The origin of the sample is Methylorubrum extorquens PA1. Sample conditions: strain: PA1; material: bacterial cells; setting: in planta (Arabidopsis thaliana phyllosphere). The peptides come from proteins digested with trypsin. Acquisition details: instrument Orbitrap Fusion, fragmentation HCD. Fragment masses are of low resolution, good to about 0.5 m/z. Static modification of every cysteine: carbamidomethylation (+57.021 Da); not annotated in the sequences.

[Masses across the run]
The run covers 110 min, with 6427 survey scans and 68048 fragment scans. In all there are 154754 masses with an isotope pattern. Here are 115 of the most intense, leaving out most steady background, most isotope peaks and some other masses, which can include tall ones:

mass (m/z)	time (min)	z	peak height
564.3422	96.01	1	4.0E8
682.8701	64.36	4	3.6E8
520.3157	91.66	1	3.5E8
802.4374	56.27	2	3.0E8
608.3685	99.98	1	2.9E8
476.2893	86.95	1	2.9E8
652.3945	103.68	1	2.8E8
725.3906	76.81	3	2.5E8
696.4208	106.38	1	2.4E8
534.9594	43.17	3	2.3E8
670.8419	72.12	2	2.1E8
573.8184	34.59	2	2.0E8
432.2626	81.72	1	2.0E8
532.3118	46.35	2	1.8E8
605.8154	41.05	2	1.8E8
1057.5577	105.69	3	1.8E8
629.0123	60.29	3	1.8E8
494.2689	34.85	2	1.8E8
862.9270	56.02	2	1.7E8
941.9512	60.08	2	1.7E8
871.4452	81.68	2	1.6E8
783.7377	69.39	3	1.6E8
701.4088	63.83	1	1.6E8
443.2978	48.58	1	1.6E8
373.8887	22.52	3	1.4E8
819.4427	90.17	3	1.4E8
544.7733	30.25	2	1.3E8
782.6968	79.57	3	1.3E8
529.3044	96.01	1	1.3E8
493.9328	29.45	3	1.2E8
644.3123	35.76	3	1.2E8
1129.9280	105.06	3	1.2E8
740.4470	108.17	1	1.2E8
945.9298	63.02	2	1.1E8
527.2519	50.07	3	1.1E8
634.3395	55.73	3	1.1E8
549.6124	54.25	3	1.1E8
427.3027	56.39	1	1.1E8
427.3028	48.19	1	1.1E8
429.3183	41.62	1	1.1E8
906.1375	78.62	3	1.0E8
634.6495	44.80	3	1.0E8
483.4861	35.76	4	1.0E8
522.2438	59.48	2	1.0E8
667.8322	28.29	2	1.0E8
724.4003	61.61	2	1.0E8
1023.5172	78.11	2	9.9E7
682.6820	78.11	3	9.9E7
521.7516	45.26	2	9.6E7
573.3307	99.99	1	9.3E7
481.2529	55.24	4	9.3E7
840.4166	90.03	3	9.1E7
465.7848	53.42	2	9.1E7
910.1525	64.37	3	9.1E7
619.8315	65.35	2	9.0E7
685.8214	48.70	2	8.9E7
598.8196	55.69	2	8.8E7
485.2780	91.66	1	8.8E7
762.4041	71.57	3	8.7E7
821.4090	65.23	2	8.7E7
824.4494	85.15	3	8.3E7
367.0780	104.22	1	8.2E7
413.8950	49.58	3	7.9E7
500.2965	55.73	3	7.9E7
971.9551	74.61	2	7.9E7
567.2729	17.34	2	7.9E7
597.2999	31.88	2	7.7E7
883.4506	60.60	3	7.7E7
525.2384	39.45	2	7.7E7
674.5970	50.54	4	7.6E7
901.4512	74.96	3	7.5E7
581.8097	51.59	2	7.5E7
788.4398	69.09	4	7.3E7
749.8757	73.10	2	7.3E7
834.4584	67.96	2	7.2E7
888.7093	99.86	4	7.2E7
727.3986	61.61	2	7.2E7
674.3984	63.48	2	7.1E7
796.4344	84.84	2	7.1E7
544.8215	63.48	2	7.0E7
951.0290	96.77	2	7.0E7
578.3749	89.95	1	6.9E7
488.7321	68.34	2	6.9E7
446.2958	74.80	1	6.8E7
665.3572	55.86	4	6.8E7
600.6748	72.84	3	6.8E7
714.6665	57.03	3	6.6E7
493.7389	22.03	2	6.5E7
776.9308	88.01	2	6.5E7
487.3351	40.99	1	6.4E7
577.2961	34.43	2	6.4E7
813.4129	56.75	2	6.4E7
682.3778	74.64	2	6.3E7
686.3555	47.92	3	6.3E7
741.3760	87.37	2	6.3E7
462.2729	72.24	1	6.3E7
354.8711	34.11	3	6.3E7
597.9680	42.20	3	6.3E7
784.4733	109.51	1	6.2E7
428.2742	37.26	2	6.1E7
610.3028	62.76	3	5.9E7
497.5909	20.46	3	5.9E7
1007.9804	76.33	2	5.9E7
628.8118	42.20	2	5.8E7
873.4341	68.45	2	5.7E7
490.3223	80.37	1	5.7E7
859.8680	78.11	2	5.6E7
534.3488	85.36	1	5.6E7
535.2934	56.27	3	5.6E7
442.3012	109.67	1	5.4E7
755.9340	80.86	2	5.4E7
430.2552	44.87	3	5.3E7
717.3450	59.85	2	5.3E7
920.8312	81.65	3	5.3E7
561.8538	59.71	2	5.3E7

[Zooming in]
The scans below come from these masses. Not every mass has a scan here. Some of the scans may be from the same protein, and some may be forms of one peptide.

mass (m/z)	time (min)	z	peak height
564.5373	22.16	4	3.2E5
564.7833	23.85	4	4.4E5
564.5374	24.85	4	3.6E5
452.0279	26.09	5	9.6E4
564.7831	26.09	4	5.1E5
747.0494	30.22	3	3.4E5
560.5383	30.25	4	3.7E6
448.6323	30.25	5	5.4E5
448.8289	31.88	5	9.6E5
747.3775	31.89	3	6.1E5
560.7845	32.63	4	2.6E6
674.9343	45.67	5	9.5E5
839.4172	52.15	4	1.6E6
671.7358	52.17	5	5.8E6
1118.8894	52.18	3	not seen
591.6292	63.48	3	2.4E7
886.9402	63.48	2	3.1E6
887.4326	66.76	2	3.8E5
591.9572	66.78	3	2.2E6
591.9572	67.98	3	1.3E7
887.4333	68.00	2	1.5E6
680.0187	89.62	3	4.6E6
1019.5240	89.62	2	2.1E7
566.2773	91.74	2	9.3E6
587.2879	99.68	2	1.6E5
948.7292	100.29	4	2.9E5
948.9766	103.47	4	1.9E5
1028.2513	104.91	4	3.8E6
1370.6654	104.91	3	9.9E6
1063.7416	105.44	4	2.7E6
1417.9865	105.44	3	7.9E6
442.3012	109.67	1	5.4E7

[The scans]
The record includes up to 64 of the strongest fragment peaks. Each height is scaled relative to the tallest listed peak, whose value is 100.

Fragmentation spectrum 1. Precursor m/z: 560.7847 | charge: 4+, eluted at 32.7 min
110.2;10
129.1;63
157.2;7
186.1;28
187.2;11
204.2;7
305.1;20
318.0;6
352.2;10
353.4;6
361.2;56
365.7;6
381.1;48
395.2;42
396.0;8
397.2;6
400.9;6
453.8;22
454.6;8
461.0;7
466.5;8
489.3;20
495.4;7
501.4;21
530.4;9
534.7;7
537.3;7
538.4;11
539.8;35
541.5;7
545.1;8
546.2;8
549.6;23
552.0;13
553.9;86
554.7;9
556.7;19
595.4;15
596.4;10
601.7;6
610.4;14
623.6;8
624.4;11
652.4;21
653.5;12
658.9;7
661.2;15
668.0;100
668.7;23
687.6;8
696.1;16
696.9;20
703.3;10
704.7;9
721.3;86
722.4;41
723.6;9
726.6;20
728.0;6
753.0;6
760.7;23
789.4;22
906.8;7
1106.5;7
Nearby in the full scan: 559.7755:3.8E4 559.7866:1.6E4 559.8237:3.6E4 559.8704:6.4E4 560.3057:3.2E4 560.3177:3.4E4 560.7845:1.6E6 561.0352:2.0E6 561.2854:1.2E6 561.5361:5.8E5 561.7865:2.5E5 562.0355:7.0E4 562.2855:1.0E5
Matched peaks: 204.2 y2, 305.1 y3, 537.3 y5, 721.3 y7, 361.2 y7(2+), 453.8 y9(2+), 661.2 y13(2+), 726.6 y14(2+), 530.4 y15(3+), 549.6 y16(3+), 466.5 b4, 595.4 b5, 652.4 b6, 789.4 b7, 395.2 b7(2+), 489.3 b9(2+), 1106.5 b10, 553.9 b10(2+), 610.4 b11(2+), 668.0 b12(2+), 760.7 b14(2+), 539.8 b15(3+), 186.1 y2-18, 703.3 y7-18, 658.9 b12-18(2+), 129.1 a1, 624.4 y6 or a6, 556.7 parent-18(4+), 110.2 imm(H), 653.5 b6 isotope, 722.4 y7 isotope
Match: RPVIEGHMGELN[+0.9840]GKPSTMTGK
ID confidence: secure
Alternative assignments: none found
Source protein: Dehydrogenase (BK022_18175, A0A1S1P2Q2, Methylorubrum extorquens)

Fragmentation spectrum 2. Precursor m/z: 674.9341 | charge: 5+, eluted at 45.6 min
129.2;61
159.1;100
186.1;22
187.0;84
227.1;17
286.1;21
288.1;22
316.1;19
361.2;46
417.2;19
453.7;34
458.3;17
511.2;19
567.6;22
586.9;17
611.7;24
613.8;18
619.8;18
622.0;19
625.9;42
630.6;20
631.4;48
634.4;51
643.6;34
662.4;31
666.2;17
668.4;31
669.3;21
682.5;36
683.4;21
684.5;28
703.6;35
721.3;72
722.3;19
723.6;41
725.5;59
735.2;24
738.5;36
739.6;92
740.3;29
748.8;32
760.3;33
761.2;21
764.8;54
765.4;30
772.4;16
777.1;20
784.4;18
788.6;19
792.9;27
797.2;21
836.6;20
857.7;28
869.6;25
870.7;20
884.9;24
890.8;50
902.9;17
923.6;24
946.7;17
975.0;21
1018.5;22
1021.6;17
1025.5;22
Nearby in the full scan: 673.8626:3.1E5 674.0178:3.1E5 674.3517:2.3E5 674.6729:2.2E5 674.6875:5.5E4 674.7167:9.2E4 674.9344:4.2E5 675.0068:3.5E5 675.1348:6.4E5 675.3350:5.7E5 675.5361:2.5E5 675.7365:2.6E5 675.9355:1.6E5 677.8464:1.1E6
Compared with scan 1, this peptide measures about 1130.52 Da heavier. The peaks in common include scan 1's y7, y7(2+) and y9(2+).
Matched peaks: 721.3 y7, 361.2 y7(2+), 453.7 y9(2+), 1021.6 y10, 511.2 y10(2+), 668.4 y19(3+), 857.7 y23(3+), 890.8 y24(3+), 923.6 y25(3+), 187.0 b2, 316.1 b3, 417.2 b4, 703.6 b19(3+), 186.1 y2-18, 288.1 a3 or y3-17, 159.1 imm(W), 722.3 y7 isotope
Match: DAETGEVVWKRPVIEGHM[+15.9949]GELN[+0.9840]GKPSTMTGK
ID confidence: favoured
Alternative assignments: none found
Source protein: Dehydrogenase (BK022_18175, A0A1S1P2Q2, Methylorubrum extorquens), if the peptide is right

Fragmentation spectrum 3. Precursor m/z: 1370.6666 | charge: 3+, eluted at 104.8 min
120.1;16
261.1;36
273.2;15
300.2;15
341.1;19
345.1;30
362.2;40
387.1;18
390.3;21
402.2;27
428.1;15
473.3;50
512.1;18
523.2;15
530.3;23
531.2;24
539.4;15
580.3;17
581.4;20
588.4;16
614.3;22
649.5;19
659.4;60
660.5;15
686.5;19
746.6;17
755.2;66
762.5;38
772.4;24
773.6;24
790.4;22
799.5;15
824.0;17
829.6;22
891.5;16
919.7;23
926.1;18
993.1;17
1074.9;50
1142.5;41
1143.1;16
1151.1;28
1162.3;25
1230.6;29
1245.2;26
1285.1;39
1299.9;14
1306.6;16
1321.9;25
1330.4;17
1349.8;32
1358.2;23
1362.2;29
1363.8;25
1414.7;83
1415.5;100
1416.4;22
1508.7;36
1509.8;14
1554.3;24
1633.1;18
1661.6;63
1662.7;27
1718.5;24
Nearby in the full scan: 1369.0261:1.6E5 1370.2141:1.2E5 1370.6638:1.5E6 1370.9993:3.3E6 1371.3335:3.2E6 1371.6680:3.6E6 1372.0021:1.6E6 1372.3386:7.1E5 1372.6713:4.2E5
Matched peaks: 261.1 y2, 530.3 y5, 686.5 y6, 799.5 y7, 1508.7 y14, 919.7 y18(2+), 993.1 y19(2+), 1074.9 y20(2+), 1414.7 y26(2+), 1321.9 y38(3+), 390.3 b5, 790.4 b8, 473.3 b6-18, 659.4 b7-18, 772.4 b8-18, 362.2 a5, 120.1 imm(F), 660.5 b7-18 isotope
Match: FGGGATWLGGTYDPELNLIYFGTGNPGPWNSALRPGDNK
ID confidence: probable
Alternative assignments: none found
Source protein: Dehydrogenase (BK022_18175, A0A1S1P2Q2, Methylorubrum extorquens)

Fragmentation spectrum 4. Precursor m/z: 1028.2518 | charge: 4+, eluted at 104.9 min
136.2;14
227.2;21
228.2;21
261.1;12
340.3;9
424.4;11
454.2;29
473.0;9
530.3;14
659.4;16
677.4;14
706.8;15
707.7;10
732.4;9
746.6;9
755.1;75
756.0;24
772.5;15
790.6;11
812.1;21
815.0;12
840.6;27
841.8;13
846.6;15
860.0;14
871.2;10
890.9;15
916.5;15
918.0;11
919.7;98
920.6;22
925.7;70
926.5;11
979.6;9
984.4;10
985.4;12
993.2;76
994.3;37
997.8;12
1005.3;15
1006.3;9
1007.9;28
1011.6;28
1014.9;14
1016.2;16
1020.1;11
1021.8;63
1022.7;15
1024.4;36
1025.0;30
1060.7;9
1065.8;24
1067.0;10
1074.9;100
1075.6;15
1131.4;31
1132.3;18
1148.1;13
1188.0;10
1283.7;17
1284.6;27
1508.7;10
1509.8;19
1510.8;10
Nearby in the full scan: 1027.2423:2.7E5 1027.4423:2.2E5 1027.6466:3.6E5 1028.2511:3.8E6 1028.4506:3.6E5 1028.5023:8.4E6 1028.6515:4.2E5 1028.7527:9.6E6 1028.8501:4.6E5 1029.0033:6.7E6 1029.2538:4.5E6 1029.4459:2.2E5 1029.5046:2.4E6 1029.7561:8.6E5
The same neutral mass as scan 3, at another charge and at about the same time. The peaks in common include scan 3's y2, y5, y14, y18(2+), y19(2+) and y20(2+).
Matched peaks: 261.1 y2, 530.3 y5, 1508.7 y14, 755.1 y14(2+), 840.6 y16(2+), 919.7 y18(2+), 993.2 y19(2+), 1074.9 y20(2+), 1131.4 y21(2+), 1188.0 y22(2+), 677.4 b7, 1509.8 b15, 925.7 b18(2+), 659.4 b7-18, 772.5 b8-18, 812.1 y15(2+) or b16(2+), 1283.7 b13 or y36(3+), 136.2 imm(Y), 1510.8 b15 isotope
Match: FGGGATWLGGTYDPELNLIYFGTGNPGPWNSALRPGDNK
ID confidence: probable
Alternative assignments: none found
Source protein: Dehydrogenase (BK022_18175, A0A1S1P2Q2, Methylorubrum extorquens)

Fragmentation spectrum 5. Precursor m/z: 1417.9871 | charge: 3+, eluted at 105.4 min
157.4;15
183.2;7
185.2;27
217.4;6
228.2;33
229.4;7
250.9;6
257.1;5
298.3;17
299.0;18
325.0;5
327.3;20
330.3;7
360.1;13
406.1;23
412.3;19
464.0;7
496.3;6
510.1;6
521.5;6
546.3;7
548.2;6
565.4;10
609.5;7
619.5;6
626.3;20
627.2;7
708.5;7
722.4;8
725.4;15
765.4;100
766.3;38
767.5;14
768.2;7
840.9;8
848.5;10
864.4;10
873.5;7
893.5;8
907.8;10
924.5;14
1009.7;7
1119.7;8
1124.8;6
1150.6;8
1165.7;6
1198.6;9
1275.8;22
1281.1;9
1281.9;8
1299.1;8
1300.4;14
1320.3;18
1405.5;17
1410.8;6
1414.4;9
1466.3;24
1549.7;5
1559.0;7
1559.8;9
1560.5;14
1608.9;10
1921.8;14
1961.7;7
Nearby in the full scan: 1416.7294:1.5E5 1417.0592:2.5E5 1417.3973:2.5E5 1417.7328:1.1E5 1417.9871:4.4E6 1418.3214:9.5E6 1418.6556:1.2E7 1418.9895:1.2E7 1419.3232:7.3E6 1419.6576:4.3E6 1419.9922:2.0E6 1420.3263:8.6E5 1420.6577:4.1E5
Matched peaks: 406.1 y3, 521.5 y4, 765.4 y6, 864.4 y7, 1410.8 y12, 1198.6 y20(2+), 1559.0 y26(2+), 1281.1 y33(3+), 185.2 b2, 298.3 b3, 412.3 b4, 924.5 b9, 257.1 y2-18, 1549.7 y26-18(2+), 1119.7 b11-17, 766.3 y6 isotope
Match: LAINPDNGEIVWGFQTTPHDGWDYDGVNEFVPFDMQK
ID confidence: probable
Alternative assignments: none found
Source protein: Dehydrogenase (BK022_18175, A0A1S1P2Q2, Methylorubrum extorquens)

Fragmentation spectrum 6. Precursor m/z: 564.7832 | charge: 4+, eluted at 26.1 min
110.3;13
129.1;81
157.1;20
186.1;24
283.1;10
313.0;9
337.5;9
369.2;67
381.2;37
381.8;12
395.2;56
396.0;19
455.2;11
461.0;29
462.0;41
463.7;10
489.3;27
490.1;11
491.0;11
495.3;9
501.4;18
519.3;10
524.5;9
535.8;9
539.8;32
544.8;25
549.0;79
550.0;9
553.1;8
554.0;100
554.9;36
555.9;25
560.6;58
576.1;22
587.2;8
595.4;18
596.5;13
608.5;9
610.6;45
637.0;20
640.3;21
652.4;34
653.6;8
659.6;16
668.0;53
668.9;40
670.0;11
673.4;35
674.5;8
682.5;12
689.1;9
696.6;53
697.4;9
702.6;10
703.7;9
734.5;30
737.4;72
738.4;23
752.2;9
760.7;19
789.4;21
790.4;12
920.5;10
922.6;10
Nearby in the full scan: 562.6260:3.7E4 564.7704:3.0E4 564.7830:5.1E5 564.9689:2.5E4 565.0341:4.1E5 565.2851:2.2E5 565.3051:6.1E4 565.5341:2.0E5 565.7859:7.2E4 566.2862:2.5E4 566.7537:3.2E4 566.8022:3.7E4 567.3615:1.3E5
Compared with scan 1, this peptide measures about 15.99 Da heavier. Shared peaks include scan 1's b7, b7(2+), b9(2+), b10(2+), b11(2+), b12(2+), b14(2+) and b15(3+). Shifted by that mass, divided by the ion's charge: scan 1's y5 to 553.1, y7 to 737.4, y7(2+) to 369.2, y9(2+) to 462.0, y14(2+) to 734.5.
Matched peaks: 553.1 y5, 737.4 y7, 369.2 y7(2+), 922.6 y9, 462.0 y9(2+), 519.3 y10(2+), 576.1 y11(2+), 734.5 y14(2+), 535.8 y15(3+), 595.4 b5, 652.4 b6, 789.4 b7, 395.2 b7(2+), 920.5 b8, 461.0 b8(2+), 489.3 b9(2+), 554.0 b10(2+), 610.6 b11(2+), 668.0 b12(2+), 696.6 b13(2+), 760.7 b14(2+), 539.8 b15(3+), 186.1 y2-18, 129.1 a1 or y1-18, 640.3 y6 or y12(2+), 560.6 parent-18(4+), 653.6 b6 isotope, 738.4 y7 isotope, 790.4 b7 isotope
Match: RPVIEGHMGELN[+0.9840]GKPSTM[+15.9949]TGK
ID confidence: secure
Alternative assignments: none found
Source protein: Dehydrogenase (BK022_18175, A0A1S1P2Q2, Methylorubrum extorquens)

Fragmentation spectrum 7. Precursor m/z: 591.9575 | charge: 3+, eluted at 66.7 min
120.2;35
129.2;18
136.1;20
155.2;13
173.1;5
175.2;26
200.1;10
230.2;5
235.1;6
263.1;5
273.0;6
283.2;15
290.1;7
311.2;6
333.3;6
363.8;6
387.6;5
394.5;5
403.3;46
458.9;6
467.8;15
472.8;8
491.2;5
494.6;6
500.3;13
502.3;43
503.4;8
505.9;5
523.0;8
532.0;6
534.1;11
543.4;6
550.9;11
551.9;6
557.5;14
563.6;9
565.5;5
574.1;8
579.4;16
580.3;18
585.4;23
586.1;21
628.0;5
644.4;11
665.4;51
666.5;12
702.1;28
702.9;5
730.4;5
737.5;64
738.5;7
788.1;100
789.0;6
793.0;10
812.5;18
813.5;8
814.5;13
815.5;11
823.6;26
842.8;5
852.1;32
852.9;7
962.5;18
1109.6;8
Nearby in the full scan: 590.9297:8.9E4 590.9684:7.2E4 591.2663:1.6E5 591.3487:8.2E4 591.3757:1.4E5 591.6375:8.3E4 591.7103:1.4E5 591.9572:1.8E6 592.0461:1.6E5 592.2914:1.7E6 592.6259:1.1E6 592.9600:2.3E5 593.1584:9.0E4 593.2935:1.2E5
Matched peaks: 175.2 y1, 290.1 y2, 403.3 y3, 502.3 y4, 665.4 y5, 333.3 y5(2+), 812.5 y6, 644.4 y10(2+), 702.1 y11(2+), 737.5 y12(2+), 788.1 y13(2+), 823.6 y14(2+), 852.1 y15(2+), 129.2 b2, 200.1 b3, 962.5 b10, 1109.6 b11, 557.5 y9-18(2+), 814.5 y14-18(2+), 283.2 b4-18, 472.8 b10-18(2+), 586.1 parent-18(3+), 120.2 imm(F), 136.1 imm(Y), 503.4 y4 isotope, 666.5 y5 isotope, 813.5 y6 isotope
Match: AGATADRN[+0.9840]GFFYVLDR
ID confidence: probable
Alternative assignments: none found
Source protein: Dehydrogenase (BK022_18175, A0A1S1P2Q2, Methylorubrum extorquens)

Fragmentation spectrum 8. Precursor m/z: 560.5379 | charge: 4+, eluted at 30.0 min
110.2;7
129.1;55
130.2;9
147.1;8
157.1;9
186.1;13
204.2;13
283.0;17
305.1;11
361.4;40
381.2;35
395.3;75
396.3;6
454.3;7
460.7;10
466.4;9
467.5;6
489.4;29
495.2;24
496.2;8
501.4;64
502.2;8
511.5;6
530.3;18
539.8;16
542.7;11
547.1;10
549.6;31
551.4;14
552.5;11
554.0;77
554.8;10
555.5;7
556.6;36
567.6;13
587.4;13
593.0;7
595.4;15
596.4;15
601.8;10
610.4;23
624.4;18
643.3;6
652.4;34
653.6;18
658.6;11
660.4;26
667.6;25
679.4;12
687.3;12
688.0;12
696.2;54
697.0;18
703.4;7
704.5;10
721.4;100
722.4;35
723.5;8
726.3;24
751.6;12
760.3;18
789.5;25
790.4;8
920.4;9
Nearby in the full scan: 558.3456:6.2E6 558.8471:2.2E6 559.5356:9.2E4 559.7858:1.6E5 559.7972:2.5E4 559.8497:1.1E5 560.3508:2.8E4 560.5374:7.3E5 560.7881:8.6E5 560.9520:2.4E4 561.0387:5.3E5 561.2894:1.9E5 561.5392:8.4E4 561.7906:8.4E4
Against scan 1, the neutral mass is about 0.99 Da lighter. The peaks in common include scan 1's b12(2+), b14(2+), y2, y3, y7, y7(2+), y14(2+) and y15(3+).
Matched peaks: 147.1 y1, 204.2 y2, 305.1 y3, 624.4 y6, 721.4 y7, 361.4 y7(2+), 567.6 y11(2+), 660.4 y13(2+), 726.3 y14(2+), 530.3 y15(3+), 466.4 b4, 595.4 b5, 652.4 b6, 789.5 b7, 395.3 b7(2+), 920.4 b8, 460.7 b8(2+), 489.4 b9(2+), 554.0 b10(2+), 610.4 b11(2+), 667.6 b12(2+), 696.2 b13(2+), 760.3 b14(2+), 186.1 y2-18, 703.4 y7-18, 704.5 y7-17, 658.6 b12-18(2+), 129.1 a1 or y1-18, 110.2 imm(H), 653.6 b6 isotope, 722.4 y7 isotope, 790.4 b7 isotope
Match: RPVIEGHMGELNGKPSTMTGK
ID confidence: secure
Alternative assignments: none found
Source protein: Dehydrogenase (BK022_18175, A0A1S1P2Q2, Methylorubrum extorquens)

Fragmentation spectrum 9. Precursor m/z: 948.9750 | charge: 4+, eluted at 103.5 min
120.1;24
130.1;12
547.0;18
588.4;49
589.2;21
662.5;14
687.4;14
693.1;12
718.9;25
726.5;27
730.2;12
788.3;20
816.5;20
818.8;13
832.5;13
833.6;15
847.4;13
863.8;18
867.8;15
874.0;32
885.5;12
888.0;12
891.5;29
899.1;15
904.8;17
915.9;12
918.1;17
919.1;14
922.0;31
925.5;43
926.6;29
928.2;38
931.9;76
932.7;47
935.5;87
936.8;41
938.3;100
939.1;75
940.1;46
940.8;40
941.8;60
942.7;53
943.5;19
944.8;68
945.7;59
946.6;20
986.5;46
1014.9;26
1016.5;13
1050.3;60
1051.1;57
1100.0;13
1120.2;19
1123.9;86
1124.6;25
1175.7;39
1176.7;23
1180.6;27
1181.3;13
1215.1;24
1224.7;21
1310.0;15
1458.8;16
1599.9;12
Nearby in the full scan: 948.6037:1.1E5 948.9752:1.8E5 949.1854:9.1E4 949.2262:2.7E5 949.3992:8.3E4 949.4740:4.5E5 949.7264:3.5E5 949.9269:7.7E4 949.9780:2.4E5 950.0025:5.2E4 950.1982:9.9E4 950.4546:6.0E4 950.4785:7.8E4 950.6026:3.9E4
Matched peaks: 832.5 y7, 1175.7 y10, 588.4 y10(2+), 928.2 b17(2+), 986.5 b18(2+), 1014.9 b19(2+), 1050.3 b20(2+), 1123.9 b21(2+), 1180.6 b22(2+), 1310.0 b25(2+), 130.1 y1-17, 120.1 imm(F), 1176.7 y10 isotope
Match: AGATADRNGFFYVLDRTN[+0.9840]GAFLSATPFVSNINWAK
ID confidence: uncertain
Alternative assignments: AGATADRN[+0.9840]GFFYVLDRTNGAFLSATPFVSNINWAK [outside chance]
Source protein: Dehydrogenase (BK022_18175, A0A1S1P2Q2, Methylorubrum extorquens), if the peptide is right

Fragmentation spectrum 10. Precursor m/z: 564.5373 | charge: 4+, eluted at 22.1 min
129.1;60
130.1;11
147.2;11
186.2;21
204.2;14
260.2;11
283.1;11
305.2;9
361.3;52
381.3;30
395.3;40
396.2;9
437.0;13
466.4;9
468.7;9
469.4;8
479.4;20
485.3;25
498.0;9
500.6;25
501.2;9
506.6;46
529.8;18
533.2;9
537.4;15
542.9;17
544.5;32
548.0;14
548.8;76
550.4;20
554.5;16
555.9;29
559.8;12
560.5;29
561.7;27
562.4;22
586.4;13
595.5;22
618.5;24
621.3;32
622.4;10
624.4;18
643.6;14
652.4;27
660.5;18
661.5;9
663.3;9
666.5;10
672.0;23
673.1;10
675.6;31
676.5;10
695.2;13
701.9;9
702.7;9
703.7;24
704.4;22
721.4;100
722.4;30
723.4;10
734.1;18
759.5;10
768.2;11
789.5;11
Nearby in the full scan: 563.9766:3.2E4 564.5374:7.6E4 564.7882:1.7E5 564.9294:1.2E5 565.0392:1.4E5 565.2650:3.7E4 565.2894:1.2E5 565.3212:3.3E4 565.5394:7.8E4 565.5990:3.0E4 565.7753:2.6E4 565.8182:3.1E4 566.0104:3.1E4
Relative to scan 6, this peptide measures about 0.98 Da lighter. Shared peaks include that scan's b5, b6, b7, b7(2+) and y14(2+).
Matched peaks: 147.2 y1, 204.2 y2, 305.2 y3, 537.4 y5, 624.4 y6, 721.4 y7, 361.3 y7(2+), 660.5 y13(2+), 734.1 y14(2+), 466.4 b4, 595.5 b5, 652.4 b6, 789.5 b7, 395.3 b7(2+), 618.5 b11(2+), 675.6 b12(2+), 768.2 b14(2+), 186.2 y2-18, 129.1 a1 or y1-18, 722.4 y7 isotope
Match: RPVIEGHM[+15.9949]GELNGKPSTMTGK
ID confidence: secure
Alternative assignments: none found
Source protein: Dehydrogenase (BK022_18175, A0A1S1P2Q2, Methylorubrum extorquens)

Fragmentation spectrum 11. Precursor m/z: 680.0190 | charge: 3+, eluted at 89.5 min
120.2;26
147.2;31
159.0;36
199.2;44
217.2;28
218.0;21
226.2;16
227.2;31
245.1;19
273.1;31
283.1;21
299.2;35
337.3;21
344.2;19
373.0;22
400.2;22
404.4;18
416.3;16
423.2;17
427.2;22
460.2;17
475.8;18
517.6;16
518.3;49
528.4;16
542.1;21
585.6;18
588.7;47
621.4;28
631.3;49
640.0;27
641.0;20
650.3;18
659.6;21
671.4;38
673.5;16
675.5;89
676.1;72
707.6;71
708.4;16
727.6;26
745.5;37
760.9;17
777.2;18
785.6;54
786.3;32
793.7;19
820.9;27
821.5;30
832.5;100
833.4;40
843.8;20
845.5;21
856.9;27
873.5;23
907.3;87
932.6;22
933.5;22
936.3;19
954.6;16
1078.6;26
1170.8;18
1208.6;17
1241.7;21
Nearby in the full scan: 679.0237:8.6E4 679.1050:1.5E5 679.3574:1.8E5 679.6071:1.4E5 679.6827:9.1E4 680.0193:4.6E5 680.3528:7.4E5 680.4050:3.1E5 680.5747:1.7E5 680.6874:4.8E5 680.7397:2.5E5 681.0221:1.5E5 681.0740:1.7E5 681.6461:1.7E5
Matched peaks: 147.2 y1, 404.4 y3, 518.3 y4, 631.3 y5, 745.5 y6, 832.5 y7, 1078.6 y9, 588.7 y10(2+), 273.1 b3, 344.2 b4, 760.9 b15(2+), 845.5 b9-18, 423.2 b9-18(2+), 245.1 a3, 120.2 imm(F), 159.0 imm(W), 833.4 y7 isotope
Match: TNGAFLSATPFVSNINWAK
ID confidence: secure
Alternative assignments: none found
Source protein: Dehydrogenase (BK022_18175, A0A1S1P2Q2, Methylorubrum extorquens)

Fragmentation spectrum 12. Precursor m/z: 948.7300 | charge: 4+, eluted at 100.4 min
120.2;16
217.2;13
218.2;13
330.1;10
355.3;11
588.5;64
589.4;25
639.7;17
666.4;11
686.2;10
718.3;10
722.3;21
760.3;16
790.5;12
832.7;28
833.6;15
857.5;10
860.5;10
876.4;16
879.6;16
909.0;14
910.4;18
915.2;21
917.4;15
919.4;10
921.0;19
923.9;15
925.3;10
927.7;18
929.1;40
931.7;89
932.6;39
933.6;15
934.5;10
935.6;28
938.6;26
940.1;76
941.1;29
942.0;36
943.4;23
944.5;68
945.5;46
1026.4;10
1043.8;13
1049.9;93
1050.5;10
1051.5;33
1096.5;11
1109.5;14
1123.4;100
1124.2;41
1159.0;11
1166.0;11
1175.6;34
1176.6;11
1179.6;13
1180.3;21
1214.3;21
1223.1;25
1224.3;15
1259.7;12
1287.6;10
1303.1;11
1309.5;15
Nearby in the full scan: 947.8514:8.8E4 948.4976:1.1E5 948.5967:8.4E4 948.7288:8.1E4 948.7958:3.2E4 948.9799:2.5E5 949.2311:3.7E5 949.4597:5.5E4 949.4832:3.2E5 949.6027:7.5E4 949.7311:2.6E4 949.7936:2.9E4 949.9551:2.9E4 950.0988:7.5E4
Matched peaks: 218.2 y2, 832.7 y7, 931.7 y8, 1175.6 y10, 588.5 y10(2+), 686.2 b13(2+), 1049.9 b20(2+), 1123.4 b21(2+), 1179.6 b22(2+), 1223.1 b23(2+), 1309.5 b25(2+), 1259.7 y11-17, 1214.3 b23-18(2+), 944.5 parent-18(4+), 120.2 imm(F), 833.6 y7 isotope, 932.6 y8 isotope, 1176.6 y10 isotope
Match: AGATADRNGFFYVLDRTNGAFLSATPFVSNINWAK
ID confidence: probable
Alternative assignments: none found
Source protein: Dehydrogenase (BK022_18175, A0A1S1P2Q2, Methylorubrum extorquens)

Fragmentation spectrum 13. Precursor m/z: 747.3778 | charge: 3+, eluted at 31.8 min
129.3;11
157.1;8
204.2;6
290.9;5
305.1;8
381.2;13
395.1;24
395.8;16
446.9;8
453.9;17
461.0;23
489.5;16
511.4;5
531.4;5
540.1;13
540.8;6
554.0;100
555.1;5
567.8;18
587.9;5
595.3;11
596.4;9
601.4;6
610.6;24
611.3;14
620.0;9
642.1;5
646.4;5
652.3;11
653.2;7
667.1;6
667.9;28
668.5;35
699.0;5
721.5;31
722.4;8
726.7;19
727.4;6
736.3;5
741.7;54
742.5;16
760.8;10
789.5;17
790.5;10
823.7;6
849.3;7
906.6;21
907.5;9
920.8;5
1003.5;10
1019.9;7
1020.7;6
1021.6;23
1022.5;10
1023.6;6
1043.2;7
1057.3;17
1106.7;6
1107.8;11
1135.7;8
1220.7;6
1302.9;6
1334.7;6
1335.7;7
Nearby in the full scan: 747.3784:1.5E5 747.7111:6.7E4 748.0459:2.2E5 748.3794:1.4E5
Same neutral mass as scan 1, at another charge. Shared peaks include scan 1's b11(2+), b12(2+), b14(2+), y2, y3, y7, y9(2+) and y14(2+).
Matched peaks: 204.2 y2, 305.1 y3, 721.5 y7, 849.3 y8, 906.6 y9, 453.9 y9(2+), 1021.6 y10, 511.4 y10(2+), 567.8 y11(2+), 726.7 y14(2+), 823.7 y16(2+), 595.3 b5, 789.5 b7, 461.0 b8(2+), 489.5 b9(2+), 1106.7 b10, 554.0 b10(2+), 610.6 b11(2+), 1334.7 b12, 667.9 b12(2+), 760.8 b14(2+), 1003.5 y10-18, 601.4 b11-18(2+), 129.3 a1 or y1-18, 741.7 parent-18(3+), 722.4 y7 isotope, 790.5 b7 isotope, 907.5 y9 isotope, 1022.5 y10 isotope
Match: RPVIEGHMGELN[+0.9840]GKPSTMTGK
ID confidence: secure
Alternative assignments: none found
Source protein: Dehydrogenase (BK022_18175, A0A1S1P2Q2, Methylorubrum extorquens)

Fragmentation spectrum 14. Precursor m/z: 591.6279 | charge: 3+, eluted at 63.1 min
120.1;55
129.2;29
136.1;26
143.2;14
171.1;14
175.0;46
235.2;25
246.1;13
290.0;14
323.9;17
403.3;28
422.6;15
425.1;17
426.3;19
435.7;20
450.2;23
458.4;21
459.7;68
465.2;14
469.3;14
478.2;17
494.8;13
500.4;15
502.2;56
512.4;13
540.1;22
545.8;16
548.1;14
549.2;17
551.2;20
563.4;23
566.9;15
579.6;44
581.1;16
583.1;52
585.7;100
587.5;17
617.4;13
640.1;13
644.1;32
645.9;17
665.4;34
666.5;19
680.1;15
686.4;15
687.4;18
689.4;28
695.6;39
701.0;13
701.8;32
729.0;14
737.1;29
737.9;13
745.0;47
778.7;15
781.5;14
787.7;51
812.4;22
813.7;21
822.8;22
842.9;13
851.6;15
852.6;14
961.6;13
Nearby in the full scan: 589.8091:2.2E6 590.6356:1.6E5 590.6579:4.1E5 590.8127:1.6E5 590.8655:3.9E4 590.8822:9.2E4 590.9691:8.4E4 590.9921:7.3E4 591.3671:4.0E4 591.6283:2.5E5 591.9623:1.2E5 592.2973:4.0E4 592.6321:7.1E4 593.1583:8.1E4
Relative to scan 7, this peptide measures about 0.99 Da lighter. The peaks in common include that scan's y4, y5, y6, y10(2+), y11(2+), y12(2+), y13(2+) and y15(2+).
Matched peaks: 175.0 y1, 290.0 y2, 403.3 y3, 502.2 y4, 665.4 y5, 812.4 y6, 644.1 y10(2+), 701.8 y11(2+), 737.1 y12(2+), 787.7 y13(2+), 822.8 y14(2+), 549.2 y14(3+), 851.6 y15(2+), 129.2 b2, 961.6 b10, 469.3 b6-18, 585.7 parent-18(3+), 120.1 imm(F), 136.1 imm(Y), 666.5 y5 isotope
Match: AGATADRNGFFYVLDR
ID confidence: secure
Alternative assignments: none found
Source protein: Dehydrogenase (BK022_18175, A0A1S1P2Q2, Methylorubrum extorquens)

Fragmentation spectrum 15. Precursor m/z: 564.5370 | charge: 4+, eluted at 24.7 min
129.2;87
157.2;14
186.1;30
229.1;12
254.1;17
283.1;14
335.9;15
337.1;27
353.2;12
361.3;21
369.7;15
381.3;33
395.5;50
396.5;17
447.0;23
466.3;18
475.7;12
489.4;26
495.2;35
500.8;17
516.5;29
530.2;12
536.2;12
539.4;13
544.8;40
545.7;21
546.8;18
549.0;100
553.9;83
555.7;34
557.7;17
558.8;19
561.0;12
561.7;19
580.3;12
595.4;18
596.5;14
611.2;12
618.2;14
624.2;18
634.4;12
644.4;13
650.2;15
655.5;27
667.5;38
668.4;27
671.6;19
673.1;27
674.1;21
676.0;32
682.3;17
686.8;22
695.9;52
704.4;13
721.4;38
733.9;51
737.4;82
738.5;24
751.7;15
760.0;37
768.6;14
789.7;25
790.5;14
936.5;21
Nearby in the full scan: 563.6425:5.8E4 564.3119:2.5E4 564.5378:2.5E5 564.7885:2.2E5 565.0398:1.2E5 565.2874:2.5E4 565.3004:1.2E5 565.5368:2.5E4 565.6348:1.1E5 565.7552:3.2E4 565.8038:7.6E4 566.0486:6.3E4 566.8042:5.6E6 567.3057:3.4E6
Same precursor as scan 10, but 3 min later. A modification may sit on another residue here, which would move the fragments between the two sites. The peaks in common include scan 10's b4, b5, b7(2+) and y14(2+).
Matched peaks: 737.4 y7, 733.9 y14(2+), 254.1 b2, 353.2 b3, 466.3 b4, 595.4 b5, 395.5 b7(2+), 489.4 b9(2+), 553.9 b10(2+), 667.5 b12(2+), 695.9 b13(2+), 760.0 b14(2+), 186.1 y2-18, 536.2 y5-17, 634.4 b6-18, 544.8 b10-18(2+), 129.2 a1 or y1-18, 738.5 y7 isotope
Match: RPVIEGHMGELNGKPSTM[+15.9949]TGK
ID confidence: probable
Alternative assignments: none found
Source protein: Dehydrogenase (BK022_18175, A0A1S1P2Q2, Methylorubrum extorquens)

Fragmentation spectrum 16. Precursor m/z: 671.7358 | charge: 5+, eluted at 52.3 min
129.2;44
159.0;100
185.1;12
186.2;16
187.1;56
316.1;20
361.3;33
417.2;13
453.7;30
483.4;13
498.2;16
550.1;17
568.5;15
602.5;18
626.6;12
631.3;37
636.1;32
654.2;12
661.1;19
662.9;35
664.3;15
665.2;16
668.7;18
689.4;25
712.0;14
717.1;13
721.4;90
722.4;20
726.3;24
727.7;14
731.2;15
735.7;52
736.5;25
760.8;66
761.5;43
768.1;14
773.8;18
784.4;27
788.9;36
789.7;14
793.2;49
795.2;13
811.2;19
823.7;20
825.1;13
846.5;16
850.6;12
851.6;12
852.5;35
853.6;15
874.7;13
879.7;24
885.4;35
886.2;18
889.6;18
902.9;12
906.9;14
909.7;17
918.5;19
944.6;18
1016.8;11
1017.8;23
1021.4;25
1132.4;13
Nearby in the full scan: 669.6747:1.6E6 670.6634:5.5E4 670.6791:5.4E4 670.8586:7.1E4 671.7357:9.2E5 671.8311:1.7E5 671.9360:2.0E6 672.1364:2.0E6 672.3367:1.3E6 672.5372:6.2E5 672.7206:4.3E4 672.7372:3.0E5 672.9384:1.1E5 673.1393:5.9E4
Against scan 13, this peptide measures about 1114.53 Da heavier. Recurring here: scan 13's y7, y9(2+), y10, y14(2+) and y16(2+).
Matched peaks: 721.4 y7, 361.3 y7(2+), 453.7 y9(2+), 1021.4 y10, 726.3 y14(2+), 795.2 y15(2+), 823.7 y16(2+), 944.6 y18(2+), 852.5 y23(3+), 885.4 y24(3+), 187.1 b2, 316.1 b3, 417.2 b4, 129.2 y1-18, 1017.8 b28(3+) or b18(2+), 722.4 y7 isotope
Match: DAETGEVVWKRPVIEGHMGELN[+0.9840]GKPSTMTGK
ID confidence: probable
Alternative assignments: none found
Source protein: Dehydrogenase (BK022_18175, A0A1S1P2Q2, Methylorubrum extorquens)

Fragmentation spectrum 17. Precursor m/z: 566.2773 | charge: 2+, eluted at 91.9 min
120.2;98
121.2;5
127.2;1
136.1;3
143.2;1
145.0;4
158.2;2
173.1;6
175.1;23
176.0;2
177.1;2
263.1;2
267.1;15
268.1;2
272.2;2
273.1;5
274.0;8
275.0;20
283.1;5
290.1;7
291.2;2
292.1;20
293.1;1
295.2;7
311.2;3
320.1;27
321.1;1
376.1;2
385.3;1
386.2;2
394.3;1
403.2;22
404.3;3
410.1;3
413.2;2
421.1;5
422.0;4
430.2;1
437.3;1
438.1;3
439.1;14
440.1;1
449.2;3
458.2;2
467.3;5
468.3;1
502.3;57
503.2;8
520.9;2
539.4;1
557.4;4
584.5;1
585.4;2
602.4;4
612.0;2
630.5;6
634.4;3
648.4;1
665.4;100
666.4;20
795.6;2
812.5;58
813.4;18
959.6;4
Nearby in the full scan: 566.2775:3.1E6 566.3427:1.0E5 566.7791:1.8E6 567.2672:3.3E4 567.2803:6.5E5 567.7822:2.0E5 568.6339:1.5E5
Relative to scan 7, the neutral mass is about 642.31 Da lighter. Recurring here: that scan's y1, y2, y3, y4, y5 and y6. Shifted by that mass: scan 7's b10 to 320.1 (b3 here), b11 to 467.3 (b4 here).
Matched peaks: 175.1 y1, 290.1 y2, 403.2 y3, 502.3 y4, 665.4 y5, 812.5 y6, 959.6 y7, 173.1 b2, 320.1 b3, 467.3 b4, 273.1 y2-17, 449.2 b4-18, 145.0 a2, 292.1 a3, 439.1 a4, 557.4 parent-18(2+), 120.2 imm(F), 136.1 imm(Y), 404.3 y3 isotope, 468.3 b4 isotope, 503.2 y4 isotope, 666.4 y5 isotope, 813.4 y6 isotope
Match: N[+0.9840]GFFYVLDR
ID confidence: secure
Alternative assignments: none found
Source protein: Dehydrogenase (BK022_18175, A0A1S1P2Q2, Methylorubrum extorquens)

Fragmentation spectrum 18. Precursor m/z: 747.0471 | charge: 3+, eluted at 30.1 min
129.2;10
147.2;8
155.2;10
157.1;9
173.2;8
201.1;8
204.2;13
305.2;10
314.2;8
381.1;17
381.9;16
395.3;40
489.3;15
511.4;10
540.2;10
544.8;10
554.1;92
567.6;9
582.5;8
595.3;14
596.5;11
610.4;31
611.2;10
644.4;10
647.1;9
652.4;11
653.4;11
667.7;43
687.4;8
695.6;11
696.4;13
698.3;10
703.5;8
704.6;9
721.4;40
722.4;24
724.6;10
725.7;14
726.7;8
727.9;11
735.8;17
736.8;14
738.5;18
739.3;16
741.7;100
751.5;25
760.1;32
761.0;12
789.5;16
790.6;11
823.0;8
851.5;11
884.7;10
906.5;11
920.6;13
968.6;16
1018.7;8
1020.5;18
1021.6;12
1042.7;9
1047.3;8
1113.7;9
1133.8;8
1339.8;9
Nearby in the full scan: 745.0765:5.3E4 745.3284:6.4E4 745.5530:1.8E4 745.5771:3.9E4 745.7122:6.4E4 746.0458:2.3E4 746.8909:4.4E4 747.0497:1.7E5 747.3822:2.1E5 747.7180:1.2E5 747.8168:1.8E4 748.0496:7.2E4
The same neutral mass as scan 8, in a different charge state and at about the same time. The peaks in common include that scan's b10(2+), b11(2+), b12(2+), b14(2+), y1, y2, y3 and y7.
Matched peaks: 147.2 y1, 204.2 y2, 305.2 y3, 721.4 y7, 906.5 y9, 1020.5 y10, 1133.8 y11, 823.0 y16(2+), 595.3 b5, 652.4 b6, 789.5 b7, 395.3 b7(2+), 920.6 b8, 489.3 b9(2+), 554.1 b10(2+), 610.4 b11(2+), 667.7 b12(2+), 760.1 b14(2+), 1018.7 b19(2+), 1047.3 b20(2+), 544.8 b10-18(2+), 129.2 a1 or y1-18, 722.4 y7 isotope, 1021.6 y10 isotope
Match: RPVIEGHMGELNGKPSTMTGK
ID confidence: secure
Alternative assignments: none found
Source protein: Dehydrogenase (BK022_18175, A0A1S1P2Q2, Methylorubrum extorquens)

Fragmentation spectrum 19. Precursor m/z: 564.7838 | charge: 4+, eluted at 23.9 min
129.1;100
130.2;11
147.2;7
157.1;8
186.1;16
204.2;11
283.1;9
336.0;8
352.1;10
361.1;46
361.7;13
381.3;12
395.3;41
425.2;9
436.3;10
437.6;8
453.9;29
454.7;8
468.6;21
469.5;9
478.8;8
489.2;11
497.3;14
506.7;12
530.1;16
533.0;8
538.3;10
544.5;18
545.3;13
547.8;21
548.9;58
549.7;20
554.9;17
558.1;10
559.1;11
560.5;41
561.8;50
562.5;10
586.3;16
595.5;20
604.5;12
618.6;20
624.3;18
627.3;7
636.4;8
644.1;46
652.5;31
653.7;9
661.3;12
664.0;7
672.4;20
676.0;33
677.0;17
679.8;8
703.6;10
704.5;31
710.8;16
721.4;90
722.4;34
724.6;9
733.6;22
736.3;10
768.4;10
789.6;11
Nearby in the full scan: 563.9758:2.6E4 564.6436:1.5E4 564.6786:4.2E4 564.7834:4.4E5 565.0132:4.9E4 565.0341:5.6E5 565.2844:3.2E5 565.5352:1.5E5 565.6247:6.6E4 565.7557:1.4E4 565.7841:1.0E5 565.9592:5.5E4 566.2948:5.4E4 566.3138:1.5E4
The same precursor as scan 6, but 2 min earlier. A modification may sit on another residue here, which would move the fragments between the two sites. The peaks in common include scan 6's b5, b6, b7 and b7(2+).
Matched peaks: 147.2 y1, 204.2 y2, 436.3 y4, 624.3 y6, 721.4 y7, 661.3 y13(2+), 595.5 b5, 652.5 b6, 789.6 b7, 395.3 b7(2+), 497.3 b9(2+), 561.8 b10(2+), 618.6 b11(2+), 676.0 b12(2+), 704.5 b13(2+), 768.4 b14(2+), 129.1 a1 or y1-18, 560.5 parent-18(4+), 653.7 b6 isotope, 722.4 y7 isotope
Match: RPVIEGHM[+15.9949]GELN[+0.9840]GKPSTMTGK
ID confidence: probable
Alternative assignments: none found
Source protein: Dehydrogenase (BK022_18175, A0A1S1P2Q2, Methylorubrum extorquens)

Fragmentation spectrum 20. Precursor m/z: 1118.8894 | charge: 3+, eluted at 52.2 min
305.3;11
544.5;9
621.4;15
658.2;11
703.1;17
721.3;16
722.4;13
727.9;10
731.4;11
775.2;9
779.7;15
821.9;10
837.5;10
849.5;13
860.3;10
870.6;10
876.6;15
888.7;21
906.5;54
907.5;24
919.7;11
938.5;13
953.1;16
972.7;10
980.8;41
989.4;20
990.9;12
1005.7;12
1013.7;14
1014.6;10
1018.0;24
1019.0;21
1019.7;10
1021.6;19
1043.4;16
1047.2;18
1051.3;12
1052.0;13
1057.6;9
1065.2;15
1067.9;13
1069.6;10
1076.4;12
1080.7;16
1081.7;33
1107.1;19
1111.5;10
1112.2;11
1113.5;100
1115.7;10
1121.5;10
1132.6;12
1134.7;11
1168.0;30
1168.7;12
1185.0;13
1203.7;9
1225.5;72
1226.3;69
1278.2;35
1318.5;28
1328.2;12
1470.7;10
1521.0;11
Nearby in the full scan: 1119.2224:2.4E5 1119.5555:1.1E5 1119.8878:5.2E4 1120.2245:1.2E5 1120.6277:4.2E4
Against scan 13, the neutral mass is about 1114.53 Da heavier. Recurring here: scan 13's y3, y7, y8, y9 and y10. Shifted by that mass, divided by the ion's charge: that scan's b8(2+) to 1018.0 (b18(2+) here), b11(2+) to 1168.0 (b21(2+) here), b12(2+) to 1225.5 (b22(2+) here).
Matched peaks: 305.3 y3, 721.3 y7, 849.5 y8, 906.5 y9, 1021.6 y10, 1134.7 y11, 1185.0 y22(2+), 1080.7 y30(3+), 1115.7 b10, 1018.0 b18(2+), 1168.0 b21(2+), 1225.5 b22(2+), 1111.5 b20(2+) or y21-18(2+), 907.5 y9 isotope
Match: DAETGEVVWKRPVIEGHMGELN[+0.9840]GKPSTMTGK
ID confidence: favoured
Alternative assignments: none found
Source protein: Dehydrogenase (BK022_18175, A0A1S1P2Q2, Methylorubrum extorquens), if the peptide is right

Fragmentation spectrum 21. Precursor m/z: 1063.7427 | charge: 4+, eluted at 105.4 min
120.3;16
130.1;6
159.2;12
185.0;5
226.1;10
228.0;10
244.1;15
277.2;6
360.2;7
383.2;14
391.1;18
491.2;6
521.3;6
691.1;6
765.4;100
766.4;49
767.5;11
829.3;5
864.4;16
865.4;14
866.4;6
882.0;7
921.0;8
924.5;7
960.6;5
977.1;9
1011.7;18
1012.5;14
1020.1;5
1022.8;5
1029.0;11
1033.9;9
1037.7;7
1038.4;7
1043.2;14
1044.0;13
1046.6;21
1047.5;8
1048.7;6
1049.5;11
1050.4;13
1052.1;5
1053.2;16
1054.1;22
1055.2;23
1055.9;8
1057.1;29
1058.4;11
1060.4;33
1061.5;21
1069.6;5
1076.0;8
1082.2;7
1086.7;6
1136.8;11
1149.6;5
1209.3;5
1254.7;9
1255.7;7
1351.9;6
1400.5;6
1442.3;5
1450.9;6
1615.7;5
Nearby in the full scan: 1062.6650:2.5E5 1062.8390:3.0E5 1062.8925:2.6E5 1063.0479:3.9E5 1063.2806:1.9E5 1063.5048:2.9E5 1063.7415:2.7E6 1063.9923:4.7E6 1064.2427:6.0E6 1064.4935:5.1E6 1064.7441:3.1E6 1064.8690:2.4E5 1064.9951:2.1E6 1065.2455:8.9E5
The same neutral mass as scan 5, in a different charge state and at about the same time. Recurring here: scan 5's b9, y4, y6 and y7.
Matched peaks: 521.3 y4, 765.4 y6, 383.2 y6(2+), 864.4 y7, 1011.7 y8, 1254.7 y10, 924.5 b9, 1037.7 b10, 1136.8 b11, 130.1 y1-17, 491.2 b5-18, 1351.9 a13, 120.3 imm(F), 159.2 imm(W), 766.4 y6 isotope, 1012.5 y8 isotope, 1255.7 y10 isotope
Match: LAINPDNGEIVWGFQTTPHDGWDYDGVNEFVPFDMQK
ID confidence: probable
Alternative assignments: none found
Source protein: Dehydrogenase (BK022_18175, A0A1S1P2Q2, Methylorubrum extorquens)

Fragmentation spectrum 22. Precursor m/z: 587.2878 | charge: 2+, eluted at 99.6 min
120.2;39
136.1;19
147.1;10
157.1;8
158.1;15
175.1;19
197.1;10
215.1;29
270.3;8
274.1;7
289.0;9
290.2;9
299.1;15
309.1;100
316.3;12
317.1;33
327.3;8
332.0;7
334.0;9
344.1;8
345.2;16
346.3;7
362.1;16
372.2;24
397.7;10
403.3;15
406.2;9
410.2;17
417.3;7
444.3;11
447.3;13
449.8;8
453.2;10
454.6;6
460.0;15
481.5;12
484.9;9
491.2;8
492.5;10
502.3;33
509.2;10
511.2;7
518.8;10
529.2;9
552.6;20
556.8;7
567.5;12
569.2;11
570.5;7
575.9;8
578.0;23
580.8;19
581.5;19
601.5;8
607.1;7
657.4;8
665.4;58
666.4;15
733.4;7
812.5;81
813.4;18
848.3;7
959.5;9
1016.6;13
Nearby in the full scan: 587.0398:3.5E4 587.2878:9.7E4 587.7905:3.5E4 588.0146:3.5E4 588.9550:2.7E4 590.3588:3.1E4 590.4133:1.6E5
Relative to scan 17, the neutral mass is about 42.02 Da heavier. Shared peaks include scan 17's y1, y2, y3, y4, y5, y6 and y7. Shifted by that mass: scan 17's b2 to 215.1, b3 to 362.1, b4 to 509.2.
Matched peaks: 175.1 y1, 290.2 y2, 403.3 y3, 502.3 y4, 665.4 y5, 812.5 y6, 959.5 y7, 1016.6 y8, 158.1 b1, 215.1 b2, 362.1 b3, 509.2 b4, 157.1 y1-18, 197.1 b2-18, 344.1 b3-18, 345.2 b3-17, 491.2 b4-18, 120.2 imm(F), 136.1 imm(Y), 666.4 y5 isotope, 813.4 y6 isotope
Match: [+43.0058]-NGFFYVLDR
ID confidence: probable
Alternative assignments: none found
Source protein: Dehydrogenase (BK022_18175, A0A1S1P2Q2, Methylorubrum extorquens)

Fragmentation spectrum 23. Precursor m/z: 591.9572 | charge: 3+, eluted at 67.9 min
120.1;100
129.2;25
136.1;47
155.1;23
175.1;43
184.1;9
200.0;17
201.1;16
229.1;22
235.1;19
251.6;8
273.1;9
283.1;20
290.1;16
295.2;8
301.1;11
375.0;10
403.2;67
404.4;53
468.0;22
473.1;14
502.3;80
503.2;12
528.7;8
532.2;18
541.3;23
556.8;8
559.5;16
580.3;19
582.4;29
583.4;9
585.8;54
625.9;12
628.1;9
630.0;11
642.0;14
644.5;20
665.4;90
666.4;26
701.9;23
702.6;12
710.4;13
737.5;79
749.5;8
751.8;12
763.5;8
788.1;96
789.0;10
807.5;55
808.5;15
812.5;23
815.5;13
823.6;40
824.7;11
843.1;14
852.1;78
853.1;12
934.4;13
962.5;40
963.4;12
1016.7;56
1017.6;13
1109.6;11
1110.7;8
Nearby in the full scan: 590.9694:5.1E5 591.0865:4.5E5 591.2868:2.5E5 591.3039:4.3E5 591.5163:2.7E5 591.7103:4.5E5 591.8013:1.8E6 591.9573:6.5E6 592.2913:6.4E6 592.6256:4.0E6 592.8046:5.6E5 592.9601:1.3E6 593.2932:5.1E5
Same precursor as scan 7. The peaks in common include scan 7's y5, y6, y10(2+), y11(2+), y12(2+), y13(2+), y14(2+) and y15(2+).
Matched peaks: 175.1 y1, 290.1 y2, 403.2 y3, 502.3 y4, 665.4 y5, 812.5 y6, 1016.7 y8, 644.5 y10(2+), 701.9 y11(2+), 737.5 y12(2+), 788.1 y13(2+), 823.6 y14(2+), 852.1 y15(2+), 129.2 b2, 200.0 b3, 301.1 b4, 815.5 b9, 962.5 b10, 1109.6 b11, 283.1 b4-18, 273.1 y2-17 or a4, 120.1 imm(F), 136.1 imm(Y), 503.2 y4 isotope, 666.4 y5 isotope, 963.4 b10 isotope, 1017.6 y8 isotope, 1110.7 b11 isotope
Match: AGATADRN[+0.9840]GFFYVLDR
ID confidence: probable
Alternative assignments: none found
Source protein: Dehydrogenase (BK022_18175, A0A1S1P2Q2, Methylorubrum extorquens)

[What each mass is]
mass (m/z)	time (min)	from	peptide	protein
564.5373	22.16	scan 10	RPVIEGHM[+15.9949]GELNGKPSTMTGK	Dehydrogenase (A0A1S1P2Q2)
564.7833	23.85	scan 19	RPVIEGHM[+15.9949]GELN[+0.9840]GKPSTMTGK	Dehydrogenase (A0A1S1P2Q2)
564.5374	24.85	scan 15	RPVIEGHMGELNGKPSTM[+15.9949]TGK	Dehydrogenase (A0A1S1P2Q2)
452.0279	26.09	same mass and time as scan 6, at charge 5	RPVIEGHMGELN[+0.9840]GKPSTM[+15.9949]TGK	Dehydrogenase (A0A1S1P2Q2)
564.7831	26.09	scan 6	RPVIEGHMGELN[+0.9840]GKPSTM[+15.9949]TGK	Dehydrogenase (A0A1S1P2Q2)
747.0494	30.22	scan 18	RPVIEGHMGELNGKPSTMTGK	Dehydrogenase (A0A1S1P2Q2)
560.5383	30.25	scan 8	RPVIEGHMGELNGKPSTMTGK	Dehydrogenase (A0A1S1P2Q2)
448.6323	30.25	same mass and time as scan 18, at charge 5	RPVIEGHMGELNGKPSTMTGK	Dehydrogenase (A0A1S1P2Q2)
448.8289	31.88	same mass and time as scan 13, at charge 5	RPVIEGHMGELN[+0.9840]GKPSTMTGK	Dehydrogenase (A0A1S1P2Q2)
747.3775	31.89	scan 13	RPVIEGHMGELN[+0.9840]GKPSTMTGK	Dehydrogenase (A0A1S1P2Q2)
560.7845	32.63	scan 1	RPVIEGHMGELN[+0.9840]GKPSTMTGK	Dehydrogenase (A0A1S1P2Q2)
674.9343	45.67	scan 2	DAETGEVVWKRPVIEGHM[+15.9949]GELN[+0.9840]GKPSTMTGK (uncertain)	Dehydrogenase (A0A1S1P2Q2), if the peptide is right
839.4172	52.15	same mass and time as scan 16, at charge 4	DAETGEVVWKRPVIEGHMGELN[+0.9840]GKPSTMTGK	Dehydrogenase (A0A1S1P2Q2)
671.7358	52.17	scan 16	DAETGEVVWKRPVIEGHMGELN[+0.9840]GKPSTMTGK	Dehydrogenase (A0A1S1P2Q2)
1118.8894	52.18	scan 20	DAETGEVVWKRPVIEGHMGELN[+0.9840]GKPSTMTGK (uncertain)	Dehydrogenase (A0A1S1P2Q2), if the peptide is right
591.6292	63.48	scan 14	AGATADRNGFFYVLDR	Dehydrogenase (A0A1S1P2Q2)
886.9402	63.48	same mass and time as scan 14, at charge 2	AGATADRNGFFYVLDR	Dehydrogenase (A0A1S1P2Q2)
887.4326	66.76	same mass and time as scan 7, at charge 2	AGATADRN[+0.9840]GFFYVLDR	Dehydrogenase (A0A1S1P2Q2)
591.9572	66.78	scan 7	AGATADRN[+0.9840]GFFYVLDR	Dehydrogenase (A0A1S1P2Q2)
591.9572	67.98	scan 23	AGATADRN[+0.9840]GFFYVLDR	Dehydrogenase (A0A1S1P2Q2)
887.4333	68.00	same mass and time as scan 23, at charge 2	AGATADRN[+0.9840]GFFYVLDR	Dehydrogenase (A0A1S1P2Q2)
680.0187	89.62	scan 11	TNGAFLSATPFVSNINWAK	Dehydrogenase (A0A1S1P2Q2)
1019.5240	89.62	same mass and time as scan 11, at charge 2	TNGAFLSATPFVSNINWAK	Dehydrogenase (A0A1S1P2Q2)
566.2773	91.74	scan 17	N[+0.9840]GFFYVLDR	Dehydrogenase (A0A1S1P2Q2)
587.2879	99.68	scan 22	[+43.0058]-NGFFYVLDR	Dehydrogenase (A0A1S1P2Q2)
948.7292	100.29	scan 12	AGATADRNGFFYVLDRTNGAFLSATPFVSNINWAK	Dehydrogenase (A0A1S1P2Q2)
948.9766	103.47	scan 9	AGATADRNGFFYVLDRTN[+0.9840]GAFLSATPFVSNINWAK (uncertain)	Dehydrogenase (A0A1S1P2Q2), if the peptide is right
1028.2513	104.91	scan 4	FGGGATWLGGTYDPELNLIYFGTGNPGPWNSALRPGDNK	Dehydrogenase (A0A1S1P2Q2)
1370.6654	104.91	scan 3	FGGGATWLGGTYDPELNLIYFGTGNPGPWNSALRPGDNK	Dehydrogenase (A0A1S1P2Q2)
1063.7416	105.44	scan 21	LAINPDNGEIVWGFQTTPHDGWDYDGVNEFVPFDMQK	Dehydrogenase (A0A1S1P2Q2)
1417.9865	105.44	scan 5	LAINPDNGEIVWGFQTTPHDGWDYDGVNEFVPFDMQK	Dehydrogenase (A0A1S1P2Q2)
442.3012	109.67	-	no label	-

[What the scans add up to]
- Scans 1, 3, 4, 5, 6, 7, 8, 10, 11, 12, 13, 14, 15, 16, 17, 18, 19, 21, 22 and 23: 8 peptides of Dehydrogenase (BK022_18175, A0A1S1P2Q2, Methylorubrum extorquens). These scans cover residues 209-239, 251-289, 295-331 and 338-372 of its 587 residues. Scans 2, 9 and 20 may belong here too.